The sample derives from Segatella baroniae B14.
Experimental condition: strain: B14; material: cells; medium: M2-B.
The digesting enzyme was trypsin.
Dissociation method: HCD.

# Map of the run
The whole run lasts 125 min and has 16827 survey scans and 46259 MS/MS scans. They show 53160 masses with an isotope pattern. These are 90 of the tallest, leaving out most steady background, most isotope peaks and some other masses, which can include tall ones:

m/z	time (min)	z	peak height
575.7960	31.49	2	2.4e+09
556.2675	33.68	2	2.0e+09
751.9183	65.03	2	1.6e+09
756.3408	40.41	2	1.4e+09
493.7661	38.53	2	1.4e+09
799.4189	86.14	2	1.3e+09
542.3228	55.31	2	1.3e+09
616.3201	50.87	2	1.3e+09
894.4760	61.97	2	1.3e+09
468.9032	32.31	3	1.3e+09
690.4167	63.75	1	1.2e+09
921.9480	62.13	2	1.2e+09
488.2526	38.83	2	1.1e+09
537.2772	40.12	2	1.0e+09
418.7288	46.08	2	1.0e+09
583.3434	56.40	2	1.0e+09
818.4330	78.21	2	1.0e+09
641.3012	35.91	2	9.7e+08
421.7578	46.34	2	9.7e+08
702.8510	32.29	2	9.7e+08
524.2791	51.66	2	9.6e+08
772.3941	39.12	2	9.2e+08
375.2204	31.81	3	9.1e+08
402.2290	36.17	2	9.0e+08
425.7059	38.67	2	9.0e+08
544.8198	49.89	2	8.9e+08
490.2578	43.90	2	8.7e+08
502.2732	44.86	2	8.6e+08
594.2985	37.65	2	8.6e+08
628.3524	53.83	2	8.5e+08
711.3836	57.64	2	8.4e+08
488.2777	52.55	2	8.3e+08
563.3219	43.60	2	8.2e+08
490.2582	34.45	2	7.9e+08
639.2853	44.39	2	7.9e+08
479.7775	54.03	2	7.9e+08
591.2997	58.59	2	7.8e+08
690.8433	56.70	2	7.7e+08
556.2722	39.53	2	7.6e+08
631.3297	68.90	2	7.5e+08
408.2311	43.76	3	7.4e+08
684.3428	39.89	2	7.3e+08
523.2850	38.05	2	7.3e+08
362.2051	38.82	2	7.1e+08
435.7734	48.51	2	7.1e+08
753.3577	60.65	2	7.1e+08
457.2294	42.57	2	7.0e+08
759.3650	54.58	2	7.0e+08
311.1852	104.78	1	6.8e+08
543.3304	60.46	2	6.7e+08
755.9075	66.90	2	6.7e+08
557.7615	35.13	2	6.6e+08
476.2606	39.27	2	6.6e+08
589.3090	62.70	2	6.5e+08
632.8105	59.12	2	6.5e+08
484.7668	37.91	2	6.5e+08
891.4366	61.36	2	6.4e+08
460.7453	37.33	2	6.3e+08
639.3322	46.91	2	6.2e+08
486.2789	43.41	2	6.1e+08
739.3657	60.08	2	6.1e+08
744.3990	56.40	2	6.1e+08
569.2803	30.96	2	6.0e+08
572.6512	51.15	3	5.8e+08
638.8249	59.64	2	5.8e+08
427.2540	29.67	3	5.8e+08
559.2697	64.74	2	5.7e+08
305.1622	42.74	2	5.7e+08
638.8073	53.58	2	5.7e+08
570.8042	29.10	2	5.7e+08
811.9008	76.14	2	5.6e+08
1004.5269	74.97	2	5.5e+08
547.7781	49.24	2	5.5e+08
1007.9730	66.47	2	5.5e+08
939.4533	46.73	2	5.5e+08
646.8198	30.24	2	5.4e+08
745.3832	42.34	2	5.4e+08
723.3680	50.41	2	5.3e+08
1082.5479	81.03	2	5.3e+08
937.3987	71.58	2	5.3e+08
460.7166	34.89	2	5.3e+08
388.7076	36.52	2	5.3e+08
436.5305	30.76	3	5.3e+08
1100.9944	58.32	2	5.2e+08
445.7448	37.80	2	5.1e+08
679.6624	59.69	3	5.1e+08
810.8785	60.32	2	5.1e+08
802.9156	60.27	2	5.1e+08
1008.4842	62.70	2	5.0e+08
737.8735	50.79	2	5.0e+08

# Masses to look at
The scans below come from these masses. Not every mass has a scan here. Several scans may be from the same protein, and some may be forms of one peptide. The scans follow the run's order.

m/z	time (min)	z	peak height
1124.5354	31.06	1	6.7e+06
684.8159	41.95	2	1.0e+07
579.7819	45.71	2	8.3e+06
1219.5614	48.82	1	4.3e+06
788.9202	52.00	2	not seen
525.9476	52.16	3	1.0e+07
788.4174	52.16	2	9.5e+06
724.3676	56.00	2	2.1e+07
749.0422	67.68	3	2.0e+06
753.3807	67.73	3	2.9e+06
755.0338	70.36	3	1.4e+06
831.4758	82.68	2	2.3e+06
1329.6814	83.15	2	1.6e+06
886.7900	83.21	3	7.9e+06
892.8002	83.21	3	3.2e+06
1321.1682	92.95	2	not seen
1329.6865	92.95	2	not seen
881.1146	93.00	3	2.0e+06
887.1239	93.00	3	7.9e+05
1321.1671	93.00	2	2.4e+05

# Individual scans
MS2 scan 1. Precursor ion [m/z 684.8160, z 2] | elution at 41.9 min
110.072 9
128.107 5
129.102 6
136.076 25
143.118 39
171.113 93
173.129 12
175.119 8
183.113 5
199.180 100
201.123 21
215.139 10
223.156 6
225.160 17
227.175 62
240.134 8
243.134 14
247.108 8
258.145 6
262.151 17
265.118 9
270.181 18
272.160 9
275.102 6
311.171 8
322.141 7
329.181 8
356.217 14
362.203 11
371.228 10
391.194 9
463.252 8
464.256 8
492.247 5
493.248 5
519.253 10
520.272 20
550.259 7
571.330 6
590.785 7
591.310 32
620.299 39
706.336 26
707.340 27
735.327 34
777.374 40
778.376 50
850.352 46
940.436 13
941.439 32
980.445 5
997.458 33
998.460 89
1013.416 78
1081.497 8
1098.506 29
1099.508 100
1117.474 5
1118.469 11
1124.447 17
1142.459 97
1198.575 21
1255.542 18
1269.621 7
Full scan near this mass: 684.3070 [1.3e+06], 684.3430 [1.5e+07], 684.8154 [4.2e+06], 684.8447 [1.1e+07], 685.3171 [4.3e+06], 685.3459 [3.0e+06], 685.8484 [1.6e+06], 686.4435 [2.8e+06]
Putative peptide: ILEYDDTQESR
Match probability: 99%
Protein: Peptide deformylase (def, D8DUP0, Segatella baroniae)
Labelled peaks: 136.076 imm. Y | 175.119 y1 | 199.180 a2 | 227.175 b2 | 262.151 y2 | 356.217 b3 | 391.194 y3 | 519.253 y4 | 620.299 y5 | 735.327 y6 | 850.352 y7 | 1013.416 y8 | 1124.447 y9-H2O | 1142.459 y9 | 1255.542 y10

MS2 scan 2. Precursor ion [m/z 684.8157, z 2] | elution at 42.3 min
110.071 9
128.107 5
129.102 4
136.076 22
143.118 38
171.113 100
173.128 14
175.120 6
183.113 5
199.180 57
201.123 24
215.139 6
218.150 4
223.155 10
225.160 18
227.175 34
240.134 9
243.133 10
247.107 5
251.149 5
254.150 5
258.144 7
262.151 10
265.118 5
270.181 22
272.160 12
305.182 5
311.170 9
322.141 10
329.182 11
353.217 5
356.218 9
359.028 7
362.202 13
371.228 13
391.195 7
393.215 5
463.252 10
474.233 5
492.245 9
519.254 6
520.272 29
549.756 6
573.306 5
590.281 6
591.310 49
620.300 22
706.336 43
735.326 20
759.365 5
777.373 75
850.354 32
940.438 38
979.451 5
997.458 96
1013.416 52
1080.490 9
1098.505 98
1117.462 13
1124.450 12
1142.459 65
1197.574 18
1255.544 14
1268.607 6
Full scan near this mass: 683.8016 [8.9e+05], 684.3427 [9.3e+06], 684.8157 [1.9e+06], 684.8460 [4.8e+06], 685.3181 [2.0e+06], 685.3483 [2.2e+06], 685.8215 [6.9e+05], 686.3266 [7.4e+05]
Same precursor as scan 1 and at about the same time. Recurring here: scan 1's y3, y4, y5, y6, y7, y8, y9 and y10.
Putative peptide: ILEYDDTQESR
Match probability: 99%
Protein: Peptide deformylase (def, D8DUP0, Segatella baroniae)
Labelled peaks: 136.076 imm. Y | 175.120 y1 | 199.180 a2 | 227.175 b2 | 262.151 y2 | 356.218 b3 | 391.195 y3 | 519.254 y4 | 620.300 y5 | 735.326 y6 | 850.354 y7 | 1013.416 y8 | 1124.450 y9-H2O | 1142.459 y9 | 1255.544 y10

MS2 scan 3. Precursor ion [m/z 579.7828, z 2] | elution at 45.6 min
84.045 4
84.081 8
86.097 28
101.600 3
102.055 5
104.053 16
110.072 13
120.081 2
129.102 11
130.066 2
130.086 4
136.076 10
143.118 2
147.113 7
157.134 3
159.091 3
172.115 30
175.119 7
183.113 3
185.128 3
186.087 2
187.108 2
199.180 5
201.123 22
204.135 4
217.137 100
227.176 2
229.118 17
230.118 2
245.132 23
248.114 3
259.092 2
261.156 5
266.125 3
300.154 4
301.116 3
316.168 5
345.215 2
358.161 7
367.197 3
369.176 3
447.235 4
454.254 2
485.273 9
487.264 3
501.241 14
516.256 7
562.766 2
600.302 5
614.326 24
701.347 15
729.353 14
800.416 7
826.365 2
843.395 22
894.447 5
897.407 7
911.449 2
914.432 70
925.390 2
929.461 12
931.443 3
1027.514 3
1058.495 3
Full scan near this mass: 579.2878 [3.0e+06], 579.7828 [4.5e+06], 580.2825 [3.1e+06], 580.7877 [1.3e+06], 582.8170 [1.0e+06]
Putative peptide: none found

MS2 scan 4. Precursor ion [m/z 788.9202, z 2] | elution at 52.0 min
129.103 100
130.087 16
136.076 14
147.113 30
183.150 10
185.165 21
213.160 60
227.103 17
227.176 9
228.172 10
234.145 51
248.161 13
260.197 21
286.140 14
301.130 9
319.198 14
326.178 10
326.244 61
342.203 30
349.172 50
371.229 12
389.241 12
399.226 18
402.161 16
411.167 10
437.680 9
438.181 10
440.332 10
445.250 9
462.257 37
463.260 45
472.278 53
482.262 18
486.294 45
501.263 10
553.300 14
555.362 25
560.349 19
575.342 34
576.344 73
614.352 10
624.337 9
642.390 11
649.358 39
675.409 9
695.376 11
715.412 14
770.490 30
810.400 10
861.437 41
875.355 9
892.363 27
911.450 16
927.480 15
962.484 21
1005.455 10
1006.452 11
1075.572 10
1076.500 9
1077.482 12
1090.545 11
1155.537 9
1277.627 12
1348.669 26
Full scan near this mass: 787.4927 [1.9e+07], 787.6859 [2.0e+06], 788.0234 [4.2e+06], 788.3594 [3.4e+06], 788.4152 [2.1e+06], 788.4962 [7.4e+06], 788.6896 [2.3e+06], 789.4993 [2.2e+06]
Putative peptide: KVASDITPDYPELK as its M+1 isotope
Match probability: 99%
Protein: Peptide deformylase (def, D8DUP0, Segatella baroniae)
Labelled peaks: 129.103 y1-H2O | 130.087 y1-NH3 | 136.076 imm. Y | 147.113 y1 | 228.172 b2 | 260.197 y2 | 371.229 y3-H2O | 389.241 y3 | 486.294 y4 | 501.263 b5 | 614.352 b6 | 649.358 y5 | 861.437 y7 | 927.480 b9 | 962.484 y8 | 1075.572 y9 | 1090.545 b10 | 1277.627 y11 | 1348.669 y12

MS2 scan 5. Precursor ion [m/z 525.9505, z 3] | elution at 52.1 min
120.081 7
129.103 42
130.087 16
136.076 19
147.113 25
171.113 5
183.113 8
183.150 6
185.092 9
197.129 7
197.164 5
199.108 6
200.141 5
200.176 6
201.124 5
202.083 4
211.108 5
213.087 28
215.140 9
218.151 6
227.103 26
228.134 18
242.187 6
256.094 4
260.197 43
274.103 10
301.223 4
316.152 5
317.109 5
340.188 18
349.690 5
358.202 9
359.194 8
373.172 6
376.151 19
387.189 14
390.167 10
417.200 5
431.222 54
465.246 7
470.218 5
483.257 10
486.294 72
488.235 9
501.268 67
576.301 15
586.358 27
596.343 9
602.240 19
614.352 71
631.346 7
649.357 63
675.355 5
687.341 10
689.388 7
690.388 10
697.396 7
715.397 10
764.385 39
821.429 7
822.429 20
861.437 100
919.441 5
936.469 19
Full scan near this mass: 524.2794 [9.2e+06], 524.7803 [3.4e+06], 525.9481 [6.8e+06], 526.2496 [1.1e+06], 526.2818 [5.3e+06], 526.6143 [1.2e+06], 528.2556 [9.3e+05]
Putative peptide: KVASDITPDYPELK
Match probability: 90%
Protein: Peptide deformylase (def, D8DUP0, Segatella baroniae)
Labelled peaks: 129.103 y1-H2O | 130.087 y1-NH3 | 136.076 imm. Y | 147.113 y1 | 171.113 internal VA | 185.092 internal PD-CO | 197.129 internal IT-H2O | 199.108 internal TP | 200.176 a2 | 213.087 internal PD | 215.140 internal IT | 227.103 internal PE | 242.187 y2-H2O | 256.094 internal ASD-H2O | 260.197 y2 | 274.103 internal ASD | 316.152 internal SDI | 340.188 internal PEL | 349.690 b7-NH3++ | 358.202 b7++ | 373.172 internal VASD | 376.151 internal PDY | 387.189 internal ASDI | 390.167 internal YPE | 417.200 internal SDIT | 431.222 y7++ | 483.257 b5-H2O | 486.294 y4 | 501.268 b5 | 586.358 a6 | 596.343 b6-H2O | 614.352 b6 | 631.346 y5-H2O | 649.357 y5 | 697.396 b7-H2O | 715.397 b7 | 764.385 y6 | 861.437 y7

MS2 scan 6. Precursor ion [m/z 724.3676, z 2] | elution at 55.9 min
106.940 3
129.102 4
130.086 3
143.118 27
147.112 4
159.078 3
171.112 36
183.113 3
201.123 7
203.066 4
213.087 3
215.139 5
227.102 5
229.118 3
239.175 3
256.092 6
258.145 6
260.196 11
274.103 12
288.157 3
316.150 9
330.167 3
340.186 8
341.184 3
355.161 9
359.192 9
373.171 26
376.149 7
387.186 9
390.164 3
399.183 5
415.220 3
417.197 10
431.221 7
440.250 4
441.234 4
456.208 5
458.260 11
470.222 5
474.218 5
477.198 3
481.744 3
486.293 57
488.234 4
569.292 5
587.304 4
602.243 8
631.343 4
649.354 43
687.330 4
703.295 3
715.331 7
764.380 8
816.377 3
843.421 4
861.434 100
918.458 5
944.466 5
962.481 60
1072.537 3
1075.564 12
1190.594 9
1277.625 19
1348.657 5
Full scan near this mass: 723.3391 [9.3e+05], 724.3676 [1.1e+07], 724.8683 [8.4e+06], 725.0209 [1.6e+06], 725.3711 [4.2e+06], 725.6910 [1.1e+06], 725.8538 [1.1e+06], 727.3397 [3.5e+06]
Against scan 5, this peptide measures about 128.11 Da lighter. The peaks in common include scan 5's y1, y2, y4, y5, y6, y7 and y7++.
Putative peptide: VASDITPDYPELK
Match probability: 99%
Protein: Peptide deformylase (def, D8DUP0, Segatella baroniae)
Labelled peaks: 129.102 y1-H2O | 130.086 y1-NH3 | 143.118 a2 | 147.112 y1 | 159.078 internal AS | 171.112 b2 | 201.123 internal DI-CO | 203.066 internal SD | 213.087 internal PD | 215.139 internal IT | 227.102 internal PE | 229.118 internal DI | 256.092 internal ASD-H2O | 258.145 b3 | 260.196 y2 | 274.103 internal ASD | 316.150 internal SDI | 330.167 internal DIT | 340.186 internal PEL | 355.161 b4-H2O | 373.171 b4 | 376.149 internal PDY | 387.186 internal ASDI | 390.164 internal YPE | 417.197 internal SDIT | 431.221 y7++ | 477.198 internal TPDY | 481.744 y8++ | 486.293 y4 | 569.292 b6-H2O | 587.304 b6 | 602.243 internal PDYPE | 631.343 y5-H2O | 649.354 y5 | 715.331 internal PDYPEL | 764.380 y6 | 843.421 y7-H2O | 861.434 y7 | 944.466 y8-H2O | 962.481 y8 | 1075.564 y9 | 1190.594 y10 | 1277.625 y11 | 1348.657 y12

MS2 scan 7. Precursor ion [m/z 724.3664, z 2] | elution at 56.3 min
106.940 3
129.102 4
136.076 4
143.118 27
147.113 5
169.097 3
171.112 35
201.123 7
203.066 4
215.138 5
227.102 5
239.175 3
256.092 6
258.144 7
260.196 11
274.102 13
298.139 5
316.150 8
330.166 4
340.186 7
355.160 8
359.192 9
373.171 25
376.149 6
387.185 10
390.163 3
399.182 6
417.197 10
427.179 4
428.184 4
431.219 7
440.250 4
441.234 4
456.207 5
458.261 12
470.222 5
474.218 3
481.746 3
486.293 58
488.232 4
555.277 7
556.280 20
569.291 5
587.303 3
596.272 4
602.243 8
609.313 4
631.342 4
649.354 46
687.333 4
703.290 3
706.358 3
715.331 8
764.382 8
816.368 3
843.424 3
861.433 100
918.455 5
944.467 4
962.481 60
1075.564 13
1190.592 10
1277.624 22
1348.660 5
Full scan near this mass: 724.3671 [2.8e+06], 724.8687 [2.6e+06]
Same precursor as scan 6 and at about the same time. Shared peaks include scan 6's y7, y7++, y8, y8++, y9, y10, y11 and y12.
Putative peptide: VASDITPDYPELK
Match probability: 99%
Protein: Peptide deformylase (def, D8DUP0, Segatella baroniae)
Labelled peaks: 129.102 y1-H2O | 136.076 imm. Y | 143.118 a2 | 147.113 y1 | 171.112 b2 | 203.066 internal SD | 215.138 internal IT | 227.102 internal PE | 256.092 internal ASD-H2O | 258.144 b3 | 260.196 y2 | 274.102 internal ASD | 298.139 internal SDI-H2O | 316.150 internal SDI | 330.166 internal DIT | 340.186 internal PEL | 355.160 b4-H2O | 373.171 b4 | 376.149 internal PDY | 387.185 internal ASDI | 390.163 internal YPE | 417.197 internal SDIT | 431.219 y7++ | 481.746 y8++ | 486.293 y4 | 569.291 b6-H2O | 587.303 b6 | 602.243 internal PDYPE | 631.342 y5-H2O | 649.354 y5 | 715.331 internal PDYPEL | 764.382 y6 | 843.424 y7-H2O | 861.433 y7 | 944.467 y8-H2O | 962.481 y8 | 1075.564 y9 | 1190.592 y10 | 1277.624 y11 | 1348.660 y12

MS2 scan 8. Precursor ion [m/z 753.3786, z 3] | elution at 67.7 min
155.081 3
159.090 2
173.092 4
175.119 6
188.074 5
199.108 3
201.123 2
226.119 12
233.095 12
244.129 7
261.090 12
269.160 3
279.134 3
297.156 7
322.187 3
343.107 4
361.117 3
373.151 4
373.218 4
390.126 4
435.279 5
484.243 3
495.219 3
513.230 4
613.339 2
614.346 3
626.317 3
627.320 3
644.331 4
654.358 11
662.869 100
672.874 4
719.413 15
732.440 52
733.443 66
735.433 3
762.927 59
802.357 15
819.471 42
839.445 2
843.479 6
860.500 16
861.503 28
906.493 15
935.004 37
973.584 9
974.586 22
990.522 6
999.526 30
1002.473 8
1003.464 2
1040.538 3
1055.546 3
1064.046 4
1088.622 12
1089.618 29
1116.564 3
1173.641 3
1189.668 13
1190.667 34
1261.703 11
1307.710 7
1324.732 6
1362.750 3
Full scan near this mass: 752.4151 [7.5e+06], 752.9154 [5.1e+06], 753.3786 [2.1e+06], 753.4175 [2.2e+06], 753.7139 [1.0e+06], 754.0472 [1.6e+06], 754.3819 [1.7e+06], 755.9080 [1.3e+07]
Putative peptide: MEEGC[Propionamide]LSIPGLSENVVRPTR
Match probability: 90%
Protein: Peptide deformylase (def, D8DUP0, Segatella baroniae)
Labelled peaks: 155.081 internal PG | 175.119 y1 | 199.108 internal PT | 201.123 internal LS | 233.095 a2 | 261.090 b2 | 343.107 internal EGC[Propionamide]-H2O | 361.117 internal EGC[Propionamide] | 373.218 y3 | 484.243 internal PGLSE | 614.346 y11++ | 654.358 y12-NH3++ | 662.869 y12++ | 719.413 y13++ | 762.927 y14++ | 819.471 y15++ | 906.493 y16++ | 935.004 y17++ | 990.522 y18-H2O++ | 999.526 y18++ | 1064.046 y19++ | 1307.710 y12-NH3 | 1324.732 y12

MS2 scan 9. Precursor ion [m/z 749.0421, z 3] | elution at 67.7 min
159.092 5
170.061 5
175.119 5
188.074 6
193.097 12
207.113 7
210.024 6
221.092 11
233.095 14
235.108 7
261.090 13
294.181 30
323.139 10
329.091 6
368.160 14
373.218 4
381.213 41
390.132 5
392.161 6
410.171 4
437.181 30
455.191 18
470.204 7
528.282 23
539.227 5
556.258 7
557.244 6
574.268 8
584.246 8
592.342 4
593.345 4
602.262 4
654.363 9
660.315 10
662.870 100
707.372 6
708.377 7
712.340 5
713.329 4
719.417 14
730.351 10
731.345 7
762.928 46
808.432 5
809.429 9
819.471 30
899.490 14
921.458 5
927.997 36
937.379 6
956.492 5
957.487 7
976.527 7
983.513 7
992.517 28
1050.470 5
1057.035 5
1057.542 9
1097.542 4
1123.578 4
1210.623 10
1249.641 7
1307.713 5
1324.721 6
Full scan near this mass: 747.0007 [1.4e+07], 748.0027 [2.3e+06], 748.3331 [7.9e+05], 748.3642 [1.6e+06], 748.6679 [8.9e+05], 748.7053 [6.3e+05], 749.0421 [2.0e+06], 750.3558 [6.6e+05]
Putative peptide: MEEGC[Carbamidomethyl]LSIPGLSENVVRPTR as its M+1 isotope
Match probability: 99%
Protein: Peptide deformylase (def, D8DUP0, Segatella baroniae)
Labelled peaks: 175.119 y1 | 233.095 a2 | 261.090 b2 | 373.218 y3 | 390.132 b3 | 654.363 y12-NH3++ | 662.870 y12++ | 719.417 y13++ | 762.928 y14++ | 819.471 y15++ | 899.490 y16++ | 927.997 y17++ | 983.513 y18-H2O++ | 992.517 y18++ | 1057.035 y19++ | 1057.542 y19++ 13C | 1307.713 y12-NH3 | 1324.721 y12

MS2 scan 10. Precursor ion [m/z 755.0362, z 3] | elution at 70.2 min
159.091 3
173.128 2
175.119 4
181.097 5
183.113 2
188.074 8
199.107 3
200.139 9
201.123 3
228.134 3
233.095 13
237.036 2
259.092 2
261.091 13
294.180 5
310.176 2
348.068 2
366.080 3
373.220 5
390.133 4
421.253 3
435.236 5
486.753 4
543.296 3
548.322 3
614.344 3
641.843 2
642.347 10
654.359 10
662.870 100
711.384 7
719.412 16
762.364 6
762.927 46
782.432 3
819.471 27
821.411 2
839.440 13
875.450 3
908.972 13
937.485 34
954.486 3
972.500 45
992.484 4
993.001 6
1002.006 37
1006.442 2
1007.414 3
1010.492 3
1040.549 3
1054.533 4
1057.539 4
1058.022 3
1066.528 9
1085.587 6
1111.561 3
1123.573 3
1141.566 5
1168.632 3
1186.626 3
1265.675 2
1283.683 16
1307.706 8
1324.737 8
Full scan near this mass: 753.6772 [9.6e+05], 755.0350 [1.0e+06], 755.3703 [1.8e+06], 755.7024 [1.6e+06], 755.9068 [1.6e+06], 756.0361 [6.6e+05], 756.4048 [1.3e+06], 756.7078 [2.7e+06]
Putative peptide: M[Oxidation]EEGC[Carbamidomethyl]LSIPGLSENVVRPTR as its M+3 isotope
Match probability: 90%
Protein: Peptide deformylase (def, D8DUP0, Segatella baroniae)
Labelled peaks: 175.119 y1 | 373.220 y3 | 421.253 y7++ | 614.344 y11++ | 654.359 y12-NH3++ | 662.870 y12++ | 719.412 y13++ | 762.927 y14++ | 819.471 y15++ | 1040.549 y9-NH3 | 1307.706 y12-NH3 | 1324.737 y12

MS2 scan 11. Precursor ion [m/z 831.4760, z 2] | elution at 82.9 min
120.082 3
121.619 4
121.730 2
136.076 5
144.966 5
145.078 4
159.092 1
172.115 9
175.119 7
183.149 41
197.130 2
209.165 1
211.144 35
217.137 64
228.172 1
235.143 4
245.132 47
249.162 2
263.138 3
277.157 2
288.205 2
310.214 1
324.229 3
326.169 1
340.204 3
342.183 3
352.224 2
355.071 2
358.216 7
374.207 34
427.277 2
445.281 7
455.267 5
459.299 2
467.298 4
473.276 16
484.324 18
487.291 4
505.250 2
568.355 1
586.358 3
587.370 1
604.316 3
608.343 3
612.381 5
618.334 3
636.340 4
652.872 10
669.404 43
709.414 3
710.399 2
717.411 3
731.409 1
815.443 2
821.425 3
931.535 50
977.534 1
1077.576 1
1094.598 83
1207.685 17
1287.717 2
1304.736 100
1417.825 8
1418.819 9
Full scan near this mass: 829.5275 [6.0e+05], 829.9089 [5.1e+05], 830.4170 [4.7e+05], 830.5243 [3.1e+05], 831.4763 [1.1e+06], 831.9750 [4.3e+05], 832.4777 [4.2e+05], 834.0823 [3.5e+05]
Putative peptide: MILPIYVYGQPVLR
Match probability: 99%
Protein: Peptide deformylase (def, D8DUP0, Segatella baroniae)
Labelled peaks: 136.076 imm. Y | 175.119 y1 | 183.149 internal LP-CO | 197.130 internal PV | 211.144 internal LP | 217.137 a2 | 235.143 internal YV-CO | 245.132 b2 | 249.162 internal IY-CO | 263.138 internal YV | 277.157 internal IY | 288.205 y2 | 310.214 internal PVL | 324.229 internal ILP | 340.204 b3-H2O | 358.216 b3 | 374.207 internal PIY | 427.277 a4 | 455.267 b4 | 467.298 y4-NH3 | 473.276 internal PIYV | 484.324 y4 | 487.291 internal LPIY | 568.355 b5 | 612.381 y5 | 636.340 internal PIYVY | 652.872 y11++ | 669.404 y6 | 709.414 y12++ | 731.409 b6 | 815.443 y7-NH3 | 931.535 y8 | 1077.576 y9-NH3 | 1094.598 y9 | 1207.685 y10 | 1287.717 y11-NH3 | 1304.736 y11 | 1417.825 y12 | 1418.819 y12 13C

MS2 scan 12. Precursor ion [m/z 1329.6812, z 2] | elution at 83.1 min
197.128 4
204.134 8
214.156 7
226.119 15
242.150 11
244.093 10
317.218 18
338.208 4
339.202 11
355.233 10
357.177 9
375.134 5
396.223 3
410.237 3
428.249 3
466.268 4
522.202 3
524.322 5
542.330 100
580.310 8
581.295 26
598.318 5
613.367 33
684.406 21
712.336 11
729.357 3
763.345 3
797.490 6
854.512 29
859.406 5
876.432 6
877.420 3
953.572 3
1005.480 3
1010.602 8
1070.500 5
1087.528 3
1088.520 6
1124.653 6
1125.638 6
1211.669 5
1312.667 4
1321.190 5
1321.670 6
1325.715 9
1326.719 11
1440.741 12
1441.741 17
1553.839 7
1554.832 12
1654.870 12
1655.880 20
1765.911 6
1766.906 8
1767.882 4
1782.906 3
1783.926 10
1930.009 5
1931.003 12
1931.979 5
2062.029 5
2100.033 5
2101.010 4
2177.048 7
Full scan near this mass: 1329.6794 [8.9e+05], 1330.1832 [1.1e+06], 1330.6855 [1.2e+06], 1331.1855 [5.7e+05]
Putative peptide: QLIQDMFQTLDNSNGVGLAAPQIGK
Match probability: 99%
Protein: Peptide deformylase (def, D8DUP0, Segatella baroniae)
Labelled peaks: 204.134 y2 | 214.156 a2 | 226.119 internal PQ | 242.150 b2 | 244.093 internal QD | 317.218 y3 | 338.208 b3-NH3 | 339.202 internal PQI | 355.233 b3 | 357.177 internal IQD | 375.134 internal QDM | 396.223 internal PQIG | 410.237 internal APQI | 428.249 y4-NH3 | 466.268 b4-NH3 | 522.202 internal QDMF | 542.330 y5 | 580.310 b5-H2O | 581.295 b5-NH3 | 598.318 b5 | 613.367 y6 | 684.406 y7 | 712.336 b6-NH3 | 729.357 b6 | 797.490 y8 | 854.512 y9 | 859.406 b7-NH3 | 876.432 b7 | 953.572 y10 | 1010.602 y11 | 1087.528 b9-H2O | 1088.520 y21++ | 1124.653 y12 | 1211.669 y13 | 1321.190 p-NH3++ | 1325.715 y14 | 1326.719 y14 13C | 1440.741 y15 | 1441.741 y15 13C | 1553.839 y16 | 1554.832 y16 13C | 1654.870 y17 | 1655.880 y17 13C | 1765.911 y18-NH3 | 1766.906 y18-NH3 13C | 1782.906 y18 | 1930.009 y19 | 2100.033 b20-NH3

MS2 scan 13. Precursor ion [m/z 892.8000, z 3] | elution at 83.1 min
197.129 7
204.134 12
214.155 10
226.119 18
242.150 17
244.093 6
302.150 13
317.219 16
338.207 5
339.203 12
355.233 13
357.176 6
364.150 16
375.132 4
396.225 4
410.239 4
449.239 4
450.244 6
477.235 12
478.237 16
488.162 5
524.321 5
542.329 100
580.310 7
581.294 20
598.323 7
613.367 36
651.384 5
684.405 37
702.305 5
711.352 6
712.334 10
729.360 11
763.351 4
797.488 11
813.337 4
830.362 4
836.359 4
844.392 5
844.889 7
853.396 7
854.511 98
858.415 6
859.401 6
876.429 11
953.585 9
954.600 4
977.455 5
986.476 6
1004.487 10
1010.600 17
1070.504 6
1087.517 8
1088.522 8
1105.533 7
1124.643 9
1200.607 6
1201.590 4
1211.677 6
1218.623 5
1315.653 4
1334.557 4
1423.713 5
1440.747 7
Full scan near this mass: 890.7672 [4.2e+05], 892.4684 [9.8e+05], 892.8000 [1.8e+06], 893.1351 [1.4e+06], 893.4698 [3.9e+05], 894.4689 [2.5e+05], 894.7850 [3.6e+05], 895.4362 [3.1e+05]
Putative peptide: QLIQDM[Oxidation]FQTLDNSNGVGLAAPQIGK as its M+2 isotope
Match probability: 85%
Protein: Peptide deformylase (def, D8DUP0, Segatella baroniae)
Labelled peaks: 204.134 y2 | 214.155 a2 | 226.119 internal PQ | 242.150 b2 | 244.093 internal QD | 317.219 y3 | 338.207 b3-NH3 | 339.203 internal PQI | 355.233 b3 | 357.176 internal IQD | 396.225 internal PQIG | 410.239 internal APQI | 542.329 y5 | 580.310 b5-H2O | 581.294 b5-NH3 | 598.323 b5 | 613.367 y6 | 684.405 y7 | 797.488 y8 | 854.511 y9 | 953.585 y10 | 1010.600 y11 | 1124.643 y12 | 1211.677 y13 | 1423.713 y15-NH3 | 1440.747 y15

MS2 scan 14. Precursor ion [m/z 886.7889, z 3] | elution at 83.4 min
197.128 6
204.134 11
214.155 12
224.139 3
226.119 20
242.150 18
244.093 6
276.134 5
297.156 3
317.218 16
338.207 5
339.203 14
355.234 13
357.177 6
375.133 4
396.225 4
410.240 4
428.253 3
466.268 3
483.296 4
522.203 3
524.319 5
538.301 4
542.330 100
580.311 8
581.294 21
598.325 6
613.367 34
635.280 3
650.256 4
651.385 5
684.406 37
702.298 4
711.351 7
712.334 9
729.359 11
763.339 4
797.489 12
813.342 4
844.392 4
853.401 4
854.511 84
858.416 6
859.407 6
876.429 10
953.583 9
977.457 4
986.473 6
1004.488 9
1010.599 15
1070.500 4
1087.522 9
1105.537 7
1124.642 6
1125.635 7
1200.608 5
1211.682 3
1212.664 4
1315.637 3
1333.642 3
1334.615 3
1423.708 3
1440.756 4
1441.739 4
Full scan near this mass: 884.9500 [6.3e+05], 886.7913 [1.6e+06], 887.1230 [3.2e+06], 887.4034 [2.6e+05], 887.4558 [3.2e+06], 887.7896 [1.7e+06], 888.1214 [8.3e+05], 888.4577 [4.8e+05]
The same neutral mass as scan 12, at another charge and at about the same time. Shared peaks include that scan's y7, y8, y9, y10, y11, y12, y13 and y15.
Putative peptide: QLIQDMFQTLDNSNGVGLAAPQIGK
Match probability: 99%
Protein: Peptide deformylase (def, D8DUP0, Segatella baroniae)
Labelled peaks: 204.134 y2 | 214.155 a2 | 224.139 b2-H2O | 226.119 internal PQ | 242.150 b2 | 244.093 internal QD | 276.134 internal FQ | 297.156 internal APQ | 317.218 y3 | 338.207 b3-NH3 | 339.203 internal PQI | 355.234 b3 | 357.177 internal IQD | 375.133 internal QDM | 396.225 internal PQIG | 410.240 internal APQI | 428.253 y4-NH3 | 466.268 b4-NH3 | 483.296 b4 | 522.203 internal QDMF | 542.330 y5 | 580.311 b5-H2O | 581.294 b5-NH3 | 598.325 b5 | 613.367 y6 | 684.406 y7 | 711.351 b6-H2O | 712.334 b6-NH3 | 729.359 b6 | 797.489 y8 | 854.511 y9 | 858.416 b7-H2O | 859.407 b7-NH3 | 876.429 b7 | 953.583 y10 | 986.473 b8-H2O | 1004.488 b8 | 1010.599 y11 | 1087.522 b9-H2O | 1105.537 b9 | 1124.642 y12 | 1200.608 b10-H2O | 1211.682 y13 | 1315.637 b11-H2O | 1333.642 b11 | 1423.708 y15-NH3 | 1440.756 y15

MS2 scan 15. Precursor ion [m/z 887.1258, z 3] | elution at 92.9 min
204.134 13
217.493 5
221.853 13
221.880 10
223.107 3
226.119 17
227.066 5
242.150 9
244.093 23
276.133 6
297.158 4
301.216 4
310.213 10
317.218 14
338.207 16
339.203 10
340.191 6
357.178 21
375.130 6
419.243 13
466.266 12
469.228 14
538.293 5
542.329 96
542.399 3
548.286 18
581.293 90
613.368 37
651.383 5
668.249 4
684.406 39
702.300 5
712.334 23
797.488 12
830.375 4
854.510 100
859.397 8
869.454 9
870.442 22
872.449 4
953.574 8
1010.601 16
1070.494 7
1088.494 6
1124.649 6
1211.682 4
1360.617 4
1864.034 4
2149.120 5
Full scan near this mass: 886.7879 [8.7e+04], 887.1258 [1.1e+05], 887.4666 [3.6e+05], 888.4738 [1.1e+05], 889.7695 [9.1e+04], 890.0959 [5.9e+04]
Putative peptide: QLIQDMFQTLDNSNGVGLAAPQIGK as its M+1 isotope
Match probability: 95%
Protein: Peptide deformylase (def, D8DUP0, Segatella baroniae)
Labelled peaks: 204.134 y2 | 226.119 internal PQ | 242.150 b2 | 244.093 internal QD | 276.133 internal FQ | 297.158 internal APQ | 317.218 y3 | 338.207 b3-NH3 | 339.203 internal PQI | 357.178 internal IQD | 419.243 y9-NH3++ | 466.266 b4-NH3 | 542.329 y5 | 581.293 b5-NH3 | 613.368 y6 | 684.406 y7 | 712.334 b6-NH3 | 797.488 y8 | 854.510 y9 | 859.397 b7-NH3 | 953.574 y10 | 1010.601 y11 | 1124.649 y12 | 1211.682 y13

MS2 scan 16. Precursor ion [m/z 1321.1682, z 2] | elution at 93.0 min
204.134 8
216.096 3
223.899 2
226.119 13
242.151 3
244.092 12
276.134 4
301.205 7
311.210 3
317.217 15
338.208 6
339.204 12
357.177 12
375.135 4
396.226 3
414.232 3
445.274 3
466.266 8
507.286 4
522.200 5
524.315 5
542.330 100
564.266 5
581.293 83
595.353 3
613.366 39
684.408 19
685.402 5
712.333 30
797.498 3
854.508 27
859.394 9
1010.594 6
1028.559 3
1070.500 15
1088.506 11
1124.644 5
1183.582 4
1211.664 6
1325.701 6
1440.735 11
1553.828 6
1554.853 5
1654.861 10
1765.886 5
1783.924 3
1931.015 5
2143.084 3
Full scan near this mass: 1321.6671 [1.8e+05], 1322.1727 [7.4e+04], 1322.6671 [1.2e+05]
Relative to scan 14, the neutral mass is about 17.02 Da lighter. Recurring here: scan 14's y6, y7, y8, y9, y11, y12, y13 and y15. Moved by the same mass: that scan's b3 to 338.208, b4 to 466.266, b5 to 581.293, b6 to 712.333, b7 to 859.394.
Putative peptide: [Gln->pyro-Glu]-QLIQDMFQTLDNSNGVGLAAPQIGK
Match probability: 99%
Protein: Peptide deformylase (def, D8DUP0, Segatella baroniae)
Labelled peaks: 204.134 y2 | 216.096 internal QD-CO | 226.119 internal PQ | 242.151 internal IQ | 244.092 internal QD | 276.134 internal FQ | 317.217 y3 | 338.208 b3 | 339.204 internal PQI | 357.177 internal IQD | 375.135 internal QDM | 396.226 internal PQIG | 445.274 y4 | 466.266 b4 | 522.200 internal QDMF | 542.330 y5 | 564.266 b5-NH3 | 581.293 b5 | 613.366 y6 | 684.408 y7 | 712.333 b6 | 797.498 y8 | 854.508 y9 | 859.394 b7 | 1010.594 y11 | 1070.500 b9-H2O | 1088.506 b9 | 1124.644 y12 | 1183.582 b10-H2O | 1211.664 y13 | 1325.701 y14 | 1440.735 y15 | 1553.828 y16 | 1654.861 y17 | 1765.886 y18-NH3

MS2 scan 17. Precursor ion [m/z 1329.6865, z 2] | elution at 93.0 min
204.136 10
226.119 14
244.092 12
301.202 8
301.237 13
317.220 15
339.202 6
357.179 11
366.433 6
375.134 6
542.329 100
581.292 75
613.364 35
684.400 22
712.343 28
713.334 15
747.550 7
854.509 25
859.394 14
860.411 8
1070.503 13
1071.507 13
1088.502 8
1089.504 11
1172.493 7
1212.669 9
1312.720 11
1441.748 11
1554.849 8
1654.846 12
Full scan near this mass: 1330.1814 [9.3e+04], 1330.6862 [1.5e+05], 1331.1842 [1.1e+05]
Same precursor as scan 12, but 10 min later. Shared peaks include scan 12's y2, y3, y5, y6, y7, y9 and y17.
Putative peptide: QLIQDMFQTLDNSNGVGLAAPQIGK
Match probability: 90%
Protein: Peptide deformylase (def, D8DUP0, Segatella baroniae)
Labelled peaks: 204.136 y2 | 226.119 internal PQ | 244.092 internal QD | 317.220 y3 | 339.202 internal PQI | 357.179 internal IQD | 375.134 internal QDM | 542.329 y5 | 581.292 b5-NH3 | 613.364 y6 | 684.400 y7 | 712.343 b6-NH3 | 854.509 y9 | 859.394 b7-NH3 | 1088.502 b9-NH3 | 1654.846 y17

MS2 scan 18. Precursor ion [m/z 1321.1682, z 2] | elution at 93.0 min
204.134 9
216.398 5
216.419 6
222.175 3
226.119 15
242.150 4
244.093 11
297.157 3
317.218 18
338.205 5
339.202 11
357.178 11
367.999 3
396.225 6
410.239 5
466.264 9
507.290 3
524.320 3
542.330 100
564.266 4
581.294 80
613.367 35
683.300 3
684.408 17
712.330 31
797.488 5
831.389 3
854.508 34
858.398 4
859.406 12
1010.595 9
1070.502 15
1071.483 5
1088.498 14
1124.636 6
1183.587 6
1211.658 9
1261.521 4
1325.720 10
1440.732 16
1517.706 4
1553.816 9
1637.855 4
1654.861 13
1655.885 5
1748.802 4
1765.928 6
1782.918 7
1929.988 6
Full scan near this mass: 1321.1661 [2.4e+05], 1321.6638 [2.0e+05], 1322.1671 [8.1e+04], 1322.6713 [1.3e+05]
Same precursor as scan 16 and at about the same time. Shared peaks include scan 16's y9, y11, y12, y13, y14, y15, y16 and y17.
Putative peptide: [Gln->pyro-Glu]-QLIQDMFQTLDNSNGVGLAAPQIGK
Match probability: 99%
Protein: Peptide deformylase (def, D8DUP0, Segatella baroniae)
Labelled peaks: 204.134 y2 | 226.119 internal PQ | 242.150 internal IQ | 244.093 internal QD | 297.157 internal APQ | 317.218 y3 | 338.205 b3 | 339.202 internal PQI | 357.178 internal IQD | 396.225 internal PQIG | 410.239 internal APQI | 466.264 b4 | 542.330 y5 | 564.266 b5-NH3 | 581.294 b5 | 613.367 y6 | 684.408 y7 | 712.330 b6 | 797.488 y8 | 854.508 y9 | 859.406 b7 | 1010.595 y11 | 1070.502 b9-H2O | 1071.483 b9-NH3 | 1088.498 b9 | 1124.636 y12 | 1183.587 b10-H2O | 1211.658 y13 | 1325.720 y14 | 1440.732 y15 | 1517.706 b13 | 1553.816 y16 | 1637.855 y17-NH3 | 1654.861 y17 | 1765.928 y18-NH3 | 1782.918 y18 | 1929.988 y19

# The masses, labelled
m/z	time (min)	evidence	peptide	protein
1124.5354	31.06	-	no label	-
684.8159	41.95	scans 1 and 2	ILEYDDTQESR	def
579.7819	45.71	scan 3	no label	-
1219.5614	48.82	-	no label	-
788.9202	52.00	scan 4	KVASDITPDYPELK as its M+1 isotope	def
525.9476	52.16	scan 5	KVASDITPDYPELK	def
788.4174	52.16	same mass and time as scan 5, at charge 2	KVASDITPDYPELK	def
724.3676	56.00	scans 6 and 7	VASDITPDYPELK	def
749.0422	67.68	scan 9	MEEGC[Carbamidomethyl]LSIPGLSENVVRPTR as its M+1 isotope	def
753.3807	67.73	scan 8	MEEGC[Propionamide]LSIPGLSENVVRPTR	def
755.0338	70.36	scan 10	M[Oxidation]EEGC[Carbamidomethyl]LSIPGLSENVVRPTR as its M+3 isotope	def
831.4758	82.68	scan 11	MILPIYVYGQPVLR	def
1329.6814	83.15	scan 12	QLIQDMFQTLDNSNGVGLAAPQIGK	def
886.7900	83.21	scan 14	QLIQDMFQTLDNSNGVGLAAPQIGK	def
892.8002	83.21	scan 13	QLIQDM[Oxidation]FQTLDNSNGVGLAAPQIGK as its M+2 isotope	def
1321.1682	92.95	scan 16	[Gln->pyro-Glu]-QLIQDMFQTLDNSNGVGLAAPQIGK	def
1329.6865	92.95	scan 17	QLIQDMFQTLDNSNGVGLAAPQIGK	def
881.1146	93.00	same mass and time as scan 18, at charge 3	[Gln->pyro-Glu]-QLIQDMFQTLDNSNGVGLAAPQIGK	def
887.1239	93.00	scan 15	QLIQDMFQTLDNSNGVGLAAPQIGK as its M+1 isotope	def
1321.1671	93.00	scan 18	[Gln->pyro-Glu]-QLIQDMFQTLDNSNGVGLAAPQIGK	def

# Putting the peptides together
- Scans 1, 2, 4, 5, 6, 7, 8, 9, 10, 11, 12, 13, 14, 15, 16, 17 and 18: 6 peptides of Peptide deformylase (def, D8DUP0, Segatella baroniae). These scans cover residues 1-53 and 84-114 of its 185 residues.